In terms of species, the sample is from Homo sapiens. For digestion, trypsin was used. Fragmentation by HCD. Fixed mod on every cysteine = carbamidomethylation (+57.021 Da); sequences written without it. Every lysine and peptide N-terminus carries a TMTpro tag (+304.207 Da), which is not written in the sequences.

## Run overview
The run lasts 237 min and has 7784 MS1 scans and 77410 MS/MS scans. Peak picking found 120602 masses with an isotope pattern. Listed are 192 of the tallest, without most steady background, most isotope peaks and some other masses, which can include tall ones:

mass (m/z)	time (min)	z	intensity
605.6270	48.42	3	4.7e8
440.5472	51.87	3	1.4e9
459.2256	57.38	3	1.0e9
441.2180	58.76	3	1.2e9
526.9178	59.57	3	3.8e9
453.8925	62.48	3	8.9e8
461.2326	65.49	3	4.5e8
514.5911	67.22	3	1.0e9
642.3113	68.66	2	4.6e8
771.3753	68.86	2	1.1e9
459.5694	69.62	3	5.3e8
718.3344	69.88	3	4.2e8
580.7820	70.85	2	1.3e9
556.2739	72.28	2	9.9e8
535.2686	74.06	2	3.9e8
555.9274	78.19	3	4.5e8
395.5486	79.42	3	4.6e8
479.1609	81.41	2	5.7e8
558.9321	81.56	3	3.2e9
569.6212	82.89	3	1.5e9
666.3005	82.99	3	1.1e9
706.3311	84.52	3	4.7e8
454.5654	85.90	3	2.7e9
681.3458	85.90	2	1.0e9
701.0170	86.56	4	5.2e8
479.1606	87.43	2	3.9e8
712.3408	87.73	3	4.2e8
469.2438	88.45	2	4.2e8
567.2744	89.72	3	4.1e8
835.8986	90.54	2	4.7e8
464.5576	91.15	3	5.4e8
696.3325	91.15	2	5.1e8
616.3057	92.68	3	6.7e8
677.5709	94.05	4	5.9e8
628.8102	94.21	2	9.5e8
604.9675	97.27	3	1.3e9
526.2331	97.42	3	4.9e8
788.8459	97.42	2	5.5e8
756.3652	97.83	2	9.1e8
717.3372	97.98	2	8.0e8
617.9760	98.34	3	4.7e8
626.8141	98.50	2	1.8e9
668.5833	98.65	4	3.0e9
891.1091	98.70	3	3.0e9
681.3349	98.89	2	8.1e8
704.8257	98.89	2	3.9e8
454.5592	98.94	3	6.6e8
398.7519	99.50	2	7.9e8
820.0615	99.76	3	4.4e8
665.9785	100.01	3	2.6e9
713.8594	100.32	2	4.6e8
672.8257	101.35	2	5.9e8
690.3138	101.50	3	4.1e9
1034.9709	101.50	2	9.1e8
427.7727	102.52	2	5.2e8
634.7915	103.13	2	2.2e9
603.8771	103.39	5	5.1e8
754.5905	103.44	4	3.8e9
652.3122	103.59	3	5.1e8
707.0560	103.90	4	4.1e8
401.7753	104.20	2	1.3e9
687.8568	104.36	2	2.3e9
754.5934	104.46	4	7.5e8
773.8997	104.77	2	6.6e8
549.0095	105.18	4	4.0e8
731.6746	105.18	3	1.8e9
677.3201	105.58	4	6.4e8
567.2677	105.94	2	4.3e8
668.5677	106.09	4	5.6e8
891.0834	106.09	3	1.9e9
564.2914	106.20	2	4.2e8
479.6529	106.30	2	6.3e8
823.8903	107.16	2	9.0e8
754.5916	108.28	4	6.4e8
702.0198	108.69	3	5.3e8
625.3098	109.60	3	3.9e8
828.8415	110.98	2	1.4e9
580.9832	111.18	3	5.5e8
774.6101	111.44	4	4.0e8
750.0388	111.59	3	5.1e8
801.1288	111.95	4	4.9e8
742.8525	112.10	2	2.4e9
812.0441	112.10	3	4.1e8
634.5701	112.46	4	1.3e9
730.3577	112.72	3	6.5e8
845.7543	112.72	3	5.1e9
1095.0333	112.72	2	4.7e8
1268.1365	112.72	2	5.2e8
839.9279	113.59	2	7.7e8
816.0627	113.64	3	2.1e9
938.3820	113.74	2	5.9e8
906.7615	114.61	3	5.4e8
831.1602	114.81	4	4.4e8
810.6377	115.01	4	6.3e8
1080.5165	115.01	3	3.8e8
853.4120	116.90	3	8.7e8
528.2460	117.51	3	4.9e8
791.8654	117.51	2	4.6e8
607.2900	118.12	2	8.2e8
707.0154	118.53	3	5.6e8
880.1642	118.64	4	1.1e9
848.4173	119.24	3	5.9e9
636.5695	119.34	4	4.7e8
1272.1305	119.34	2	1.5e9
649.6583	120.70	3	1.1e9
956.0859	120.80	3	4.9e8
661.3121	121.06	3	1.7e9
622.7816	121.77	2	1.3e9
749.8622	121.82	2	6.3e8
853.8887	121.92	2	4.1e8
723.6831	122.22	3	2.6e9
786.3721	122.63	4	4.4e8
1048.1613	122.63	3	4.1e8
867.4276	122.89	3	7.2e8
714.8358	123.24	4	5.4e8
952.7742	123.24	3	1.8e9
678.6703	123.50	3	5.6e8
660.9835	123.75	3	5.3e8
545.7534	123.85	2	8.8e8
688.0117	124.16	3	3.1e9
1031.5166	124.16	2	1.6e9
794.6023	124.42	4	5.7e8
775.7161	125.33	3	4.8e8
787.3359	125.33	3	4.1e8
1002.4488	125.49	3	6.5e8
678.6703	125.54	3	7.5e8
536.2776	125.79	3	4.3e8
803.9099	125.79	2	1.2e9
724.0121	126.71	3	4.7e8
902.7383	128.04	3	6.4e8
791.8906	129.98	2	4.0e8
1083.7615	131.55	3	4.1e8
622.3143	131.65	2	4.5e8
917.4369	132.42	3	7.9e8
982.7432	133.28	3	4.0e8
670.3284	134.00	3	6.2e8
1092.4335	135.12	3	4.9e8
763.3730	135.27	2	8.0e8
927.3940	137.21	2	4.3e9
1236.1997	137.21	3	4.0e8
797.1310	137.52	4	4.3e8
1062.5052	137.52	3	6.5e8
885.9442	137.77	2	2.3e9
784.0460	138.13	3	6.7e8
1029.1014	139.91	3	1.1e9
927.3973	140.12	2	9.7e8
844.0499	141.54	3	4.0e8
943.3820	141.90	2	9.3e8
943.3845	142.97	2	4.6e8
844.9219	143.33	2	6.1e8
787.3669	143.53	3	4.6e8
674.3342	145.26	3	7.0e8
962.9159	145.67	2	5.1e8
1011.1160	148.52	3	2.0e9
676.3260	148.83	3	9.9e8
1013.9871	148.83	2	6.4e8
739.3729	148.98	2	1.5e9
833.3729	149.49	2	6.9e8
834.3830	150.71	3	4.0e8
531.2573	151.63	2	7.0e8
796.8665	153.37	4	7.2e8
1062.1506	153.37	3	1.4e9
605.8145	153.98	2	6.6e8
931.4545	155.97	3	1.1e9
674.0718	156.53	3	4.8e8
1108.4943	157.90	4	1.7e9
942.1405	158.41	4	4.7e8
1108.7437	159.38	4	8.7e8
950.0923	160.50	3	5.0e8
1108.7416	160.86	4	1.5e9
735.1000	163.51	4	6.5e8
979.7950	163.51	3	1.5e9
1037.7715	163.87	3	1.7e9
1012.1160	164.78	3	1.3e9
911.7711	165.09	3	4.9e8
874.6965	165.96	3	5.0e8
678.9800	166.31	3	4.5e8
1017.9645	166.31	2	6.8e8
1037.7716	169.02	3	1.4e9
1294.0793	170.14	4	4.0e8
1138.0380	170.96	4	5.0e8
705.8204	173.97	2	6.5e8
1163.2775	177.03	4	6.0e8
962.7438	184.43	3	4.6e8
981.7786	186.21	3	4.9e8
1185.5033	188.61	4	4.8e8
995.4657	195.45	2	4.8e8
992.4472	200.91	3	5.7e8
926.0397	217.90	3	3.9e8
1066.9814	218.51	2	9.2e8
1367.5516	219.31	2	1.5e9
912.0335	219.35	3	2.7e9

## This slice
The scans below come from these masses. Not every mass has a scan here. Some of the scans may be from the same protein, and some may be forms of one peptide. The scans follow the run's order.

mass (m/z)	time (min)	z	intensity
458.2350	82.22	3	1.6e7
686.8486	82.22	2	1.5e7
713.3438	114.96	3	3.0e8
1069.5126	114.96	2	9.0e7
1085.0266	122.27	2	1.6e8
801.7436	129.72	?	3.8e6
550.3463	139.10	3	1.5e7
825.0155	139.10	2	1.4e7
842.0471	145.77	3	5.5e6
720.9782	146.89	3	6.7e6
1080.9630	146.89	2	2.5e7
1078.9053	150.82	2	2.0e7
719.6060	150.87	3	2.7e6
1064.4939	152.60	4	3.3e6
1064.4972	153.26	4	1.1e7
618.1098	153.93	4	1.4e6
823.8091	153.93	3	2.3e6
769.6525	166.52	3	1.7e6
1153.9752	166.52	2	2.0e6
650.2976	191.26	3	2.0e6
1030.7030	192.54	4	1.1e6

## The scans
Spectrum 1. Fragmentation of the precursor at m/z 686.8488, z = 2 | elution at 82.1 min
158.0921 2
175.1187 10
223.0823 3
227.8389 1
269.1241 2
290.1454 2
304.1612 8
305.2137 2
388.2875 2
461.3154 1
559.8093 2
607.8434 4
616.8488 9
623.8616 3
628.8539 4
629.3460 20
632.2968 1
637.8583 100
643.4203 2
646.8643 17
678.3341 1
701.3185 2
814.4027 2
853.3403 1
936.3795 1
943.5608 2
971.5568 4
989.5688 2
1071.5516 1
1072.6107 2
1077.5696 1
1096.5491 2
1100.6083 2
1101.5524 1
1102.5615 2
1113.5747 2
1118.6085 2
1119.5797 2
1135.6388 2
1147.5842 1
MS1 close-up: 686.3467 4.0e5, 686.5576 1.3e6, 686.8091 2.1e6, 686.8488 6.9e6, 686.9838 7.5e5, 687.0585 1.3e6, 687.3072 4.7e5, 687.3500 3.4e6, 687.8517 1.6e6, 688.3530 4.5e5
Peaks accounted for: 175.12 = y1 +R, 304.16 = y2 +E, 632.30 = y5 +QAE, 461.32 = b1 +R, 158.09 = y1-NH3, 701.32 = y6-H3PO4, 814.40 = y7-H3PO4, 643.42 = b3-H3PO4, 971.56 = b6-H3PO4, 1100.61 = b7-H3PO4, 637.86 = p-H3PO4(2+), 678.33 = p-NH3(2+), 305.21 = tag ion
Call: RLS[Phospho]QAEER, almost certain, 99%

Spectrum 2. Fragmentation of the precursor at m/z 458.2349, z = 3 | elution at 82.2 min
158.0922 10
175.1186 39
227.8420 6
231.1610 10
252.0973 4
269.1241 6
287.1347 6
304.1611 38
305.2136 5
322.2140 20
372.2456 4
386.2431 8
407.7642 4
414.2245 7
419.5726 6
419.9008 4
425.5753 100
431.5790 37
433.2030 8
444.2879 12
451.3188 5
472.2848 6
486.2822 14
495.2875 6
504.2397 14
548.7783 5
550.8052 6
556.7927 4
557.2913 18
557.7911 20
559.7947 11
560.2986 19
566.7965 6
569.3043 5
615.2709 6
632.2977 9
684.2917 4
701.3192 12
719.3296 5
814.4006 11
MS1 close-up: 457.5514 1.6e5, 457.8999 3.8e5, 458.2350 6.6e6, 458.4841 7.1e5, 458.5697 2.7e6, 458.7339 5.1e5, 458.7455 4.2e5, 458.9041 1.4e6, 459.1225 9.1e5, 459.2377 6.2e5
The same neutral mass as scan 1, at another charge and at about the same time. The peaks in common include scan 1's y1, y2 and y5.
Peaks accounted for: 175.12 = y1 +R, 304.16 = y2 +E, 433.20 = y3 +E, 504.24 = y4 +A, 632.30 = y5 +Q, 231.16 = b1(2+) +R, 158.09 = y1-NH3, 287.13 = y2-NH3, 615.27 = y5-NH3, 701.32 = y6-H3PO4, 814.40 = y7-H3PO4, 322.21 = b3-H3PO4(2+), 386.24 = b4-H3PO4(2+), 486.28 = b6-H3PO4(2+), 550.81 = b7-H3PO4(2+), 425.58 = p-H3PO4(3+), 305.21 = tag ion
Call: RLS[Phospho]QAEER, almost certain, 99%

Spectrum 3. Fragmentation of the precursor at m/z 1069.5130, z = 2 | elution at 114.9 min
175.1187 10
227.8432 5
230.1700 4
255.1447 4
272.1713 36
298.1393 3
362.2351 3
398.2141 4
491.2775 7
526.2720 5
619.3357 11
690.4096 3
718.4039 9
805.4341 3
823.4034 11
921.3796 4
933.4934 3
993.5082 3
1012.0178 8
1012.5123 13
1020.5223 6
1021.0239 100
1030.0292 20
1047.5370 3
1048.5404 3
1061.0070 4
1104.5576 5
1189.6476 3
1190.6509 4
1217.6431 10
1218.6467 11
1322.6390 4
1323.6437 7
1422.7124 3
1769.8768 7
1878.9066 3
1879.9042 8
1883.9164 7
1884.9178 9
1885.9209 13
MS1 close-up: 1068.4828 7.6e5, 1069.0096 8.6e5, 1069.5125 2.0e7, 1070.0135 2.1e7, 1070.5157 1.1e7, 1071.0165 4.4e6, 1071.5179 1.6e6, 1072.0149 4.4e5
Peaks accounted for: 175.12 = y1 +R, 272.17 = y2 +P, 921.38 = y8, 362.24 = b1 +G, 491.28 = b2 +E, 619.34 = b3 +Q, 718.40 = b4 +V, 805.43 = b5 +S, 933.49 = b6 +Q, 1047.54 = b7 +N, 1104.56 = b8 +G, 1217.64 = b9 +L, 255.14 = y2-NH3, 398.21 = y4-H3PO4, 526.27 = y5-H3PO4, 823.40 = y8-H3PO4, 993.51 = y10-H3PO4, 1322.64 = y13-H3PO4, 690.41 = a4, 1189.65 = a9, 1020.52 = p-H3PO4(2+), 1061.01 = p-NH3(2+), 298.14 = int(PAE), 1048.54 = b7 iso1, 1190.65 = a9 iso1, 1218.65 = b9 iso1, 1323.64 = y13-H3PO4 iso1
Call: GEQVSQNGLPAEQGS[Phospho]PR, almost certain, 99%

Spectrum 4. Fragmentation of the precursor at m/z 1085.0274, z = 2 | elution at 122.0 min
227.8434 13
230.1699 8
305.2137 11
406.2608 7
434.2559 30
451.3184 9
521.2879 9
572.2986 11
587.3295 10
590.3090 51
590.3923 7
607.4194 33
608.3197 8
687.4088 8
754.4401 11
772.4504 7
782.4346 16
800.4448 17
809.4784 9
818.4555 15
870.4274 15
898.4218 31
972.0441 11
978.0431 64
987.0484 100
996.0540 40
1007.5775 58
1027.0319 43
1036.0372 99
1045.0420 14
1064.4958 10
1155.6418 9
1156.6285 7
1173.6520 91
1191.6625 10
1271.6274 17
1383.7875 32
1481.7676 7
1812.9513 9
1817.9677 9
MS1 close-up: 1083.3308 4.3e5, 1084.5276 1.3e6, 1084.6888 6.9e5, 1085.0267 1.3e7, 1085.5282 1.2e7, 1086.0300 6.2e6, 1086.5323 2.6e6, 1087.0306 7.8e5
Peaks accounted for: 451.32 = y1 +K, 607.42 = y2 +R, 809.48 = y4 +SD, 1007.58 = y6 +PT, 1271.63 = y8 +PS[Phospho], 1481.77 = y10 +PI, 434.26 = b1 +E, 521.29 = b2 +S, 898.42 = b5 +S[Phospho]PI, 590.39 = y2-NH3, 1173.65 = y8-H3PO4, 587.33 = y8-H3PO4(2+), 1383.79 = y10-H3PO4, 590.31 = b3-H3PO4, 800.44 = b5-H3PO4, 1064.50 = b7-H3PO4, 406.26 = a1, 870.43 = a5, 1036.04 = p-H3PO4(2+), 305.21 = tag ion
Call: ESS[Phospho]PIPS[Phospho]PTSDRK, almost certain, 99%

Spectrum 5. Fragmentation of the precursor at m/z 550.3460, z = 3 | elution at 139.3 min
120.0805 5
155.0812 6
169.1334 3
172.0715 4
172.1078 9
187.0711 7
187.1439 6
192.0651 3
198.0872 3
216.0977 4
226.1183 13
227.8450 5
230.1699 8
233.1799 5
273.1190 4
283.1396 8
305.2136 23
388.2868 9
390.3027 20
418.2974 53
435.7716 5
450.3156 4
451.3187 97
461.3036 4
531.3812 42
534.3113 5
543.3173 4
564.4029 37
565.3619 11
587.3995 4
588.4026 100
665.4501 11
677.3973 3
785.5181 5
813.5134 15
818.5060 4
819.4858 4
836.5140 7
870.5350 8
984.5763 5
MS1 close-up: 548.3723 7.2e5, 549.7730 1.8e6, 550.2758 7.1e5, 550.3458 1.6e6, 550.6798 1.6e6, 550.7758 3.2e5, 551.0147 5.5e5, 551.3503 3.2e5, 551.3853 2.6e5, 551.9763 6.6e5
Peaks accounted for: 451.32 = y1 +K, 564.40 = y2 +I, 665.45 = y3 +T, 836.51 = y5 +GN, 418.30 = b1 +I, 531.38 = b2 +L, 588.40 = b3 +G, 813.51 = b5 +PQ, 870.54 = b6 +G, 984.58 = b7 +N, 818.51 = y5-H2O, 819.49 = y5-NH3, 390.30 = a1, 785.52 = a5, 155.08 = int(GP), 172.07 = int(GN), 198.09 = int(NT-H2O), 216.10 = int(NT), 226.12 = int(PQ), 273.12 = int(GNT), 283.14 = int(GPQ), 305.21 = tag ion
Call: ILGPQGNTIK, almost certain, 99%

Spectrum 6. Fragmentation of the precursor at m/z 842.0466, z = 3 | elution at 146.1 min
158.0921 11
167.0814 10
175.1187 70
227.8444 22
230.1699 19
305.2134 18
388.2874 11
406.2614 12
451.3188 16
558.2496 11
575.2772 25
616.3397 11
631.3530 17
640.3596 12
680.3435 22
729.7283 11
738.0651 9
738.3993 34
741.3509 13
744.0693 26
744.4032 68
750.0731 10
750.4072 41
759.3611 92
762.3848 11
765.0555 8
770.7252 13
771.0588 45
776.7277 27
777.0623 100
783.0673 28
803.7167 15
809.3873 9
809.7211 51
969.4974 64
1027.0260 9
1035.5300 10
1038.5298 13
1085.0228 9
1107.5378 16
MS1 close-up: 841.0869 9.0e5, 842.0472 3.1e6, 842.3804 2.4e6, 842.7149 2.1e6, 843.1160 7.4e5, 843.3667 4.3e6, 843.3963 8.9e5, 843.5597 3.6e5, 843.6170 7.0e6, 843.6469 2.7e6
Peaks accounted for: 175.12 = y1 +R, 575.28 = y5, 759.36 = y7 +PS, 969.50 = y9 +PI, 406.26 = b1 +T, 158.09 = y1-NH3, 558.25 = y5-NH3, 741.35 = y7-H2O, 809.39 = p-H3PO4(3+), 305.21 = tag ion
Call: TS[Phospho]SKES[Phospho]S[Phospho]PIPSPTSDR, less likely, 35%; or TS[Phospho]S[Phospho]KESS[Phospho]PIPSPTSDR, less likely, 25%; or TSS[Phospho]KES[Phospho]S[Phospho]PIPSPTSDR, less likely, 25%

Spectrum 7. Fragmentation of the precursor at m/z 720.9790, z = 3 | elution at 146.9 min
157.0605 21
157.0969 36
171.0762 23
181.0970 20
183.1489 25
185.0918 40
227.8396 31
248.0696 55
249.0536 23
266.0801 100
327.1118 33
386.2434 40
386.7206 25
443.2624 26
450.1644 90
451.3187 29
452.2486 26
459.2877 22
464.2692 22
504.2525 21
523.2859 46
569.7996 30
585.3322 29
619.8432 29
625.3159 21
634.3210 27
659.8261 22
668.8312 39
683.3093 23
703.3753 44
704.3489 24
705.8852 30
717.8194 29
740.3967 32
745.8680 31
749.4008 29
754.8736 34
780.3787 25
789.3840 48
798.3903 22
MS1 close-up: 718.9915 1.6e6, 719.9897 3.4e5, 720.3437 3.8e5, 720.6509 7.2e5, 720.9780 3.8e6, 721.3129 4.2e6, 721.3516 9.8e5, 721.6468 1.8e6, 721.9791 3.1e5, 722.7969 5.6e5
Peaks accounted for: 266.08 = y2 +CS, 450.16 = y4 +PS, 683.31 = b8(2+), 248.07 = y2-H2O, 386.24 = b4-H3PO4(2+), 569.80 = b7-H3PO4(2+), 634.32 = b8-H3PO4(2+), 717.82 = b9-H2O(2+)
Call: RLS[Phospho]QSS[Phospho]LESATSPSCS, about even, 55%; or RLS[Phospho]QS[Phospho]SLESATSPSCS, less likely, 20%; or RLSQS[Phospho]S[Phospho]LESATSPSCS, less likely, 10%

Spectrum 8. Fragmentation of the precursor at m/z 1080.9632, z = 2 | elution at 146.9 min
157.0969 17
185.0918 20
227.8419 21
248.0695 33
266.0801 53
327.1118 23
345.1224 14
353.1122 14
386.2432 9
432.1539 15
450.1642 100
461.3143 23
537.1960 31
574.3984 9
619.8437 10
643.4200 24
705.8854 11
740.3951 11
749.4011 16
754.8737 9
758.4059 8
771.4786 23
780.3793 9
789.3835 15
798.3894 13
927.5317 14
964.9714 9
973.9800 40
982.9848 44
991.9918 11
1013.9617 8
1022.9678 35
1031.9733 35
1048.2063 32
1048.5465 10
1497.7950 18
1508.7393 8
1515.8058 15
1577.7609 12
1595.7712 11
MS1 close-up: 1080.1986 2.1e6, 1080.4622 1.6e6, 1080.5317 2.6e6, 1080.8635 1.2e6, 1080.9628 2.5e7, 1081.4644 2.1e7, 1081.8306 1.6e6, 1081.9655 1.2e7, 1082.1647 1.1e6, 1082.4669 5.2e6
Peaks accounted for: 266.08 = y2 +CS, 353.11 = y3 +S, 450.16 = y4 +P, 537.20 = y5 +S, 461.31 = b1 +R, 574.40 = b2 +L, 248.07 = y2-H2O, 432.15 = y4-H2O, 643.42 = b3-H3PO4, 771.48 = b4-H3PO4, 1031.97 = p-H3PO4(2+), 157.10 = int(SP-CO), 185.09 = int(SP), 327.11 = int(PSC-H2O), 345.12 = int(PSC)
Call: RLS[Phospho]QSSLES[Phospho]ATSPSCS, less likely, 35%; or RLS[Phospho]QSSLESATS[Phospho]PSCS, less likely, 25%; or RLS[Phospho]QSSLESAT[Phospho]SPSCS, less likely, 20%; or RLS[Phospho]QSS[Phospho]LESATSPSCS, less likely, 10%

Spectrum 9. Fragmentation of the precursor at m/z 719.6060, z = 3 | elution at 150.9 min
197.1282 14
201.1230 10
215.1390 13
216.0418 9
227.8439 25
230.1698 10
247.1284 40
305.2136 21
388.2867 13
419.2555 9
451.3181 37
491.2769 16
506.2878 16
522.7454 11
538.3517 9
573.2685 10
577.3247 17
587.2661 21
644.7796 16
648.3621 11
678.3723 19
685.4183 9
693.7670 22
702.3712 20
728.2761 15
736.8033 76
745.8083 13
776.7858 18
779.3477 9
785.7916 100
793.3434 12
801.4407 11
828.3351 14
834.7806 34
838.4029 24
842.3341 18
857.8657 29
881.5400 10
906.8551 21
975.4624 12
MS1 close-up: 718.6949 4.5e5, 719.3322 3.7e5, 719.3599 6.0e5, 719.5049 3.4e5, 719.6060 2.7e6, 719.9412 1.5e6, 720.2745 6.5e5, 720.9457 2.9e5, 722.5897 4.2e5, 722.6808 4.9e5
Peaks accounted for: 247.13 = y2 +ID, 419.26 = b1 +N, 506.29 = b2 +S, 577.32 = b3 +A, 678.37 = b4 +T, 838.40 = b5 +C, 975.46 = b6 +H, 693.77 = b9(2+) +S[Phospho]ED, 834.78 = b11(2+) +S[Phospho]D, 522.75 = b7-H3PO4(2+), 587.27 = b8-H3PO4(2+), 644.78 = b9-H3PO4(2+), 728.28 = b10-H3PO4(2+), 785.79 = b11-H3PO4(2+), 842.33 = b12-H3PO4(2+), 906.86 = b13-H3PO4(2+), 305.21 = tag ion
Call: NSATCHS[Phospho]EDS[Phospho]DLEID, almost certain, 99%

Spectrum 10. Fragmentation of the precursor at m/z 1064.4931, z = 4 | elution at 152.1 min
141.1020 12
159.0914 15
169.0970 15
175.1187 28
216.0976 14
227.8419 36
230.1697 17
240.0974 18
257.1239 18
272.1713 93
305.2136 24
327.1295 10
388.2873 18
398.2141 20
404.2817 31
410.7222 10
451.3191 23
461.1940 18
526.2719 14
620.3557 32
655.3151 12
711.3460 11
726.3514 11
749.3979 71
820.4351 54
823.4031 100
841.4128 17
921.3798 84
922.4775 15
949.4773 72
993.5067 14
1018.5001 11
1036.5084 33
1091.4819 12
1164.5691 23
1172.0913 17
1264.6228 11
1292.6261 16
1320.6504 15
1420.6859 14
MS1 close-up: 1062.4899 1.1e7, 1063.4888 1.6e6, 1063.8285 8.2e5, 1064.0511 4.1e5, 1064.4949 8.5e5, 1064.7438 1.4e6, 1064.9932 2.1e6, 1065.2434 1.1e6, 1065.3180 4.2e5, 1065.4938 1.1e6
Compared with scan 3, this peptide measures about 2116.93 Da heavier. Shared peaks include scan 3's y1, y2 and y8.
Peaks accounted for: 175.12 = y1 +R, 272.17 = y2 +P, 921.38 = y8, 461.19 = y8(2+), 1091.48 = y10 +GL, 404.28 = b1 +V, 620.36 = b3 +SE, 749.40 = b4 +E, 820.44 = b5 +A, 949.48 = b6 +E, 1036.51 = b7 +S, 1164.57 = b8 +Q, 1292.63 = b9 +Q, 1420.69 = b10 +Q, 1264.62 = b17(2+), 398.21 = y4-H3PO4, 526.27 = y5-H3PO4, 655.32 = y6-H3PO4, 726.35 = y7-H3PO4, 823.40 = y8-H3PO4, 993.51 = y10-H3PO4, 1018.50 = b7-H2O, 141.10 = int(PA-CO), 169.10 = int(PA), 216.10 = int(SQ), 257.12 = int(QQ), 159.09 = imm(W), 305.21 = tag ion
Call: VSEEAESQQQWDTSKGEQVS[Phospho]QNGLPAEQGS[Phospho]PR, more likely than not, 80%; or VSEEAESQQQWDTS[Phospho]KGEQVSQNGLPAEQGS[Phospho]PR, less likely, 10%; or VSEEAESQQQWDT[Phospho]SKGEQVSQNGLPAEQGS[Phospho]PR, less likely, 5%

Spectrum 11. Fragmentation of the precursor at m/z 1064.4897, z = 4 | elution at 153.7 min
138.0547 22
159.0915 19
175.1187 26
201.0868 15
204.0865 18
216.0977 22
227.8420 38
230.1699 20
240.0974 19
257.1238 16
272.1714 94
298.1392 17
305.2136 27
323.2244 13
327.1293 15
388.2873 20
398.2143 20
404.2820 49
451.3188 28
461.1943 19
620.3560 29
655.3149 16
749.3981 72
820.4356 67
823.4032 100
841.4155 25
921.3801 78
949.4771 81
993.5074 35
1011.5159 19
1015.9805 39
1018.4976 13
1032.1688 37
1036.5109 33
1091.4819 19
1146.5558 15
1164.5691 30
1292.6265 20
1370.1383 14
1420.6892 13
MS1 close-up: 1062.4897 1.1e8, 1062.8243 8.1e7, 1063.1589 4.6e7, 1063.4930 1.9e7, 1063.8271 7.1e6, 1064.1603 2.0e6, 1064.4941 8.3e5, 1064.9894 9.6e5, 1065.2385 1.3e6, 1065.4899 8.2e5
Peaks accounted for: 175.12 = y1 +R, 272.17 = y2 +P, 921.38 = y8, 461.19 = y8(2+), 1091.48 = y10 +GL, 404.28 = b1 +V, 620.36 = b3 +SE, 749.40 = b4 +E, 820.44 = b5 +A, 949.48 = b6 +E, 1036.51 = b7 +S, 1164.57 = b8 +Q, 1292.63 = b9 +Q, 1420.69 = b10 +Q, 398.21 = y4-H3PO4, 655.31 = y6-H3PO4, 823.40 = y8-H3PO4, 993.51 = y10-H3PO4, 1018.50 = b7-H2O, 1146.56 = b8-H2O, 201.09 = int(EA), 216.10 = int(SQ), 257.12 = int(QQ), 298.14 = int(PAE), 159.09 = imm(W), 305.21 = tag ion
Call: VSEEAESQQQWDTSKGEQVS[Phospho]QNGLPAEQGS[Phospho]PR, about even, 45%; or VSEEAESQQQWDTS[Phospho]KGEQVSQNGLPAEQGS[Phospho]PR, less likely, 30%; or VSEEAESQQQWDT[Phospho]SKGEQVSQNGLPAEQGS[Phospho]PR, less likely, 15%

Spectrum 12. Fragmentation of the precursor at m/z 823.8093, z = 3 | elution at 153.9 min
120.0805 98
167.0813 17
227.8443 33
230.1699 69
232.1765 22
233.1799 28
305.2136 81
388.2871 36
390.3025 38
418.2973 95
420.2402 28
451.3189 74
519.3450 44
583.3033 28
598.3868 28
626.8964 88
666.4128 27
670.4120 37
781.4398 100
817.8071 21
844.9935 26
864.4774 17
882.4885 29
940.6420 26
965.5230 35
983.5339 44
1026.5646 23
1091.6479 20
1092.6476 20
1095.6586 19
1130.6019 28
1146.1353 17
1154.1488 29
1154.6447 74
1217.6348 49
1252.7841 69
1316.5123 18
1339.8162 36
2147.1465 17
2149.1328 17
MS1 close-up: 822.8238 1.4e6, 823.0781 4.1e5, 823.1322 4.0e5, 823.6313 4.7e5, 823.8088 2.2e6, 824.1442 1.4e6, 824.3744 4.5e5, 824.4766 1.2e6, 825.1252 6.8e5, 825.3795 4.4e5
Peaks accounted for: 451.32 = y1 +K, 940.64 = y3 +GK, 1252.78 = y6 +PNT, 626.90 = y6(2+), 1339.82 = y7 +S, 670.41 = y7(2+), 844.99 = y10(2+) +TTF, 1026.56 = y13(2+) +TFD, 418.30 = b1 +L, 519.35 = b2 +T, 666.41 = b3 +F, 781.44 = b4 +D, 882.49 = b5 +T, 983.53 = b6 +T, 1130.60 = b7 +F, 1217.63 = b8 +S, 864.48 = b5-H2O, 965.52 = b6-H2O, 390.30 = a1, 817.81 = p-H2O(3+), 120.08 = imm(F), 305.21 = tag ion
Call: LTFDTTFSPNTGKK, almost certain, 99%

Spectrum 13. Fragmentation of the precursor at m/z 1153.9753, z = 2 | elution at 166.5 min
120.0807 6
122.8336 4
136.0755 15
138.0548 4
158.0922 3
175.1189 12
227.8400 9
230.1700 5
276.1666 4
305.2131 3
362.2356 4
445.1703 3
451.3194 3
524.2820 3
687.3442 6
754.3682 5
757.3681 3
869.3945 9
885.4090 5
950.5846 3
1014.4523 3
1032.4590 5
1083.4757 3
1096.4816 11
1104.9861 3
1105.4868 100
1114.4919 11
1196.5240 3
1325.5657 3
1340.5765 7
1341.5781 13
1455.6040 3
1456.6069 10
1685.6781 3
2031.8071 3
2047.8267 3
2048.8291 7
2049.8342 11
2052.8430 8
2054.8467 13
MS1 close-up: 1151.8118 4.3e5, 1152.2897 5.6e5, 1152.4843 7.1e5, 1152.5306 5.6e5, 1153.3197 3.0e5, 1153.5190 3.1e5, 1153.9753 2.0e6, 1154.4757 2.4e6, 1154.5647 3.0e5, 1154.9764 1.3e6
Peaks accounted for: 175.12 = y1 +R, 276.17 = y2 +T, 524.28 = y4 +FT, 687.34 = y5 +Y, 362.24 = b1 +G, 754.37 = b4 +YND, 869.39 = b5 +D, 1032.46 = b6 +Y, 158.09 = y1-NH3, 885.41 = y7-H3PO4, 1340.58 = y10-H3PO4, 1455.60 = y11-H3PO4, 1014.45 = b6-H2O, 1685.68 = b11-H3PO4, 1104.99 = p-H3PO4(2+), 120.08 = imm(F), 136.08 = imm(Y), 305.21 = tag ion
Call: GYNDDYYEES[Phospho]YFTTR, almost certain, 99%

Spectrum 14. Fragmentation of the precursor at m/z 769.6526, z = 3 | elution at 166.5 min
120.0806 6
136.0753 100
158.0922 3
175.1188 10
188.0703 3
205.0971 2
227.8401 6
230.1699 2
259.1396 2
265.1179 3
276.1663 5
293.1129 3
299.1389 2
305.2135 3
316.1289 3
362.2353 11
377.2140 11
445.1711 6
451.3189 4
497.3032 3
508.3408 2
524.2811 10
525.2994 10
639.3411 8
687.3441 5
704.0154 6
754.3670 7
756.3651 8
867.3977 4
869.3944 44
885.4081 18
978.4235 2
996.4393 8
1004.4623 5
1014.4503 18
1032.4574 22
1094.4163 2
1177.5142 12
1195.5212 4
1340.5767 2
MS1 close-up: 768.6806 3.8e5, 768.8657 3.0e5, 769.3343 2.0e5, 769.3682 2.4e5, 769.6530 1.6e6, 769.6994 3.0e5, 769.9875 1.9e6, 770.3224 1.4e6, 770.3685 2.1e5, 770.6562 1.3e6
The same neutral mass as scan 13, at another charge and at about the same time. Recurring here: scan 13's b1, b4, b5, b6, y1, y2, y4 and y5.
Peaks accounted for: 175.12 = y1 +R, 276.17 = y2 +T, 377.21 = y3 +T, 524.28 = y4 +F, 687.34 = y5 +Y, 362.24 = b1 +G, 525.30 = b2 +Y, 639.34 = b3 +N, 754.37 = b4 +D, 869.39 = b5 +D, 1032.46 = b6 +Y, 1195.52 = b7 +Y, 158.09 = y1-NH3, 259.14 = y2-NH3, 756.37 = y6-H3PO4, 885.41 = y7-H3PO4, 1094.42 = y8-H2O, 1340.58 = y10-H3PO4, 1014.45 = b6-H2O, 1177.51 = b7-H2O, 497.30 = a2, 1004.46 = a6, 265.12 = int(YE-CO), 293.11 = int(YE), 120.08 = imm(F), 136.08 = imm(Y), 305.21 = tag ion
Call: GYNDDYYEES[Phospho]YFTTR, almost certain, 99%

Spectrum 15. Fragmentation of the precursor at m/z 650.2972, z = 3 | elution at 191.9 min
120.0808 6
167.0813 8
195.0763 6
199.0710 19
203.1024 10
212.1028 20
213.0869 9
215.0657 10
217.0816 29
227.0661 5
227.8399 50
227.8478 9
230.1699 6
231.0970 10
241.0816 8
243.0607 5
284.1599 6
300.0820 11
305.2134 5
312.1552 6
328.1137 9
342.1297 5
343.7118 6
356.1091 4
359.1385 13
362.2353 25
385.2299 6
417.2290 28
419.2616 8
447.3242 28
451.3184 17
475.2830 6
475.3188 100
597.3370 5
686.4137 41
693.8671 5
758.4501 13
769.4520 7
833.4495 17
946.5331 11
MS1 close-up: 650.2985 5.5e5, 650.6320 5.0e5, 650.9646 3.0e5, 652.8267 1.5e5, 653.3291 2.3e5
Peaks accounted for: 362.24 = b1 +G, 475.32 = b2 +I, 686.41 = b4 +PN, 833.45 = b5 +M[Oxidation], 946.53 = b6 +L, 217.08 = y2-H2O, 769.45 = b5-CH4SO, 447.32 = a2, 203.10 = int(ET-CO), 212.10 = int(PN), 213.09 = int(ET-H2O), 231.10 = int(ET), 359.14 = int(PNM[Oxidation]), 305.21 = tag ion
Call: GIPNM[Oxidation]LLS[Phospho]EEETES, more likely than not, 80%; or GIPNM[Oxidation]LLSEEET[Phospho]ES, less likely, 5%

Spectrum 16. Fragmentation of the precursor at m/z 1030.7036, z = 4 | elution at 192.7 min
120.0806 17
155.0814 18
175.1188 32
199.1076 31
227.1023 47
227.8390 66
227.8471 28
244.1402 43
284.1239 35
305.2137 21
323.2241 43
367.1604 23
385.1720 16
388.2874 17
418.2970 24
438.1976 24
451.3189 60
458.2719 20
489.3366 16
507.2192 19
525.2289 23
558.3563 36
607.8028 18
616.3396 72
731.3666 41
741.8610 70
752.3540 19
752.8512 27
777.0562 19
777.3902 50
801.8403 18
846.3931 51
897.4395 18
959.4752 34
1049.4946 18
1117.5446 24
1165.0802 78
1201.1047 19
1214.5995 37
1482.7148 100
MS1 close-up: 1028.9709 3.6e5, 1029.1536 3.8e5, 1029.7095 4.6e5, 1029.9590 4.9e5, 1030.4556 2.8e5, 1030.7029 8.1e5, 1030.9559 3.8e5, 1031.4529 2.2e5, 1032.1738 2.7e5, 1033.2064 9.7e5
Peaks accounted for: none made
Call: no confident match

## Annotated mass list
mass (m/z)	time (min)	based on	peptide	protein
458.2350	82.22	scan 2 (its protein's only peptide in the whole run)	RLS[Phospho]QAEER	SCLT1 (rests on one peptide)
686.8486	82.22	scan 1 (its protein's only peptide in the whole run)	RLS[Phospho]QAEER	SCLT1 (rests on one peptide)
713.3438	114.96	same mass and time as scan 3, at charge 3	GEQVSQNGLPAEQGS[Phospho]PR	SPTBN1
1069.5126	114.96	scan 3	GEQVSQNGLPAEQGS[Phospho]PR	SPTBN1
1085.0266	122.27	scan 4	ESS[Phospho]PIPS[Phospho]PTSDRK	SPTBN1
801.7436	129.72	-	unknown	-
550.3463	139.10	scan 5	ILGPQGNTIK	KHDRBS1
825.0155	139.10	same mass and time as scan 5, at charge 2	ILGPQGNTIK	KHDRBS1
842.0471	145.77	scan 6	TS[Phospho]SKES[Phospho]S[Phospho]PIPSPTSDR (site uncertain)	SPTBN1
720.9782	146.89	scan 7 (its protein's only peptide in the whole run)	RLS[Phospho]QSS[Phospho]LESATSPSCS (site uncertain)	RIMS3 (rests on one peptide)
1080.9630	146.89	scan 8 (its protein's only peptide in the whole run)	RLS[Phospho]QSSLES[Phospho]ATSPSCS (site uncertain)	RIMS3 (rests on one peptide)
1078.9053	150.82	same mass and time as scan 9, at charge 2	NSATCHS[Phospho]EDS[Phospho]DLEID	PDCL
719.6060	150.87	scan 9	NSATCHS[Phospho]EDS[Phospho]DLEID	PDCL
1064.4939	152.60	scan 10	VSEEAESQQQWDTSKGEQVS[Phospho]QNGLPAEQGS[Phospho]PR (site uncertain)	SPTBN1
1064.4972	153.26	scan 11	VSEEAESQQQWDTSKGEQVS[Phospho]QNGLPAEQGS[Phospho]PR (site uncertain)	SPTBN1
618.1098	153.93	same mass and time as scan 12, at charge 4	LTFDTTFSPNTGKK	VDAC2
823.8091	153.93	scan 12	LTFDTTFSPNTGKK	VDAC2
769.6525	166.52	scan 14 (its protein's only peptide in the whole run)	GYNDDYYEES[Phospho]YFTTR	EMD (rests on one peptide)
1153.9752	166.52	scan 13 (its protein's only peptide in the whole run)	GYNDDYYEES[Phospho]YFTTR	EMD (rests on one peptide)
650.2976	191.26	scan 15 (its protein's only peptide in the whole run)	GIPNM[Oxidation]LLS[Phospho]EEETES (site uncertain)	TRMT112 (rests on one peptide)
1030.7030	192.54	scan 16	unknown	-

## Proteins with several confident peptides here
- Scans 3, 4, 6, 10 and 11: 4 peptides of Spectrin beta chain, non-erythrocytic 1 (SPTBN1, Q01082). These scans cover residues 2109-2140 and 2159-2175 of its 2364 residues.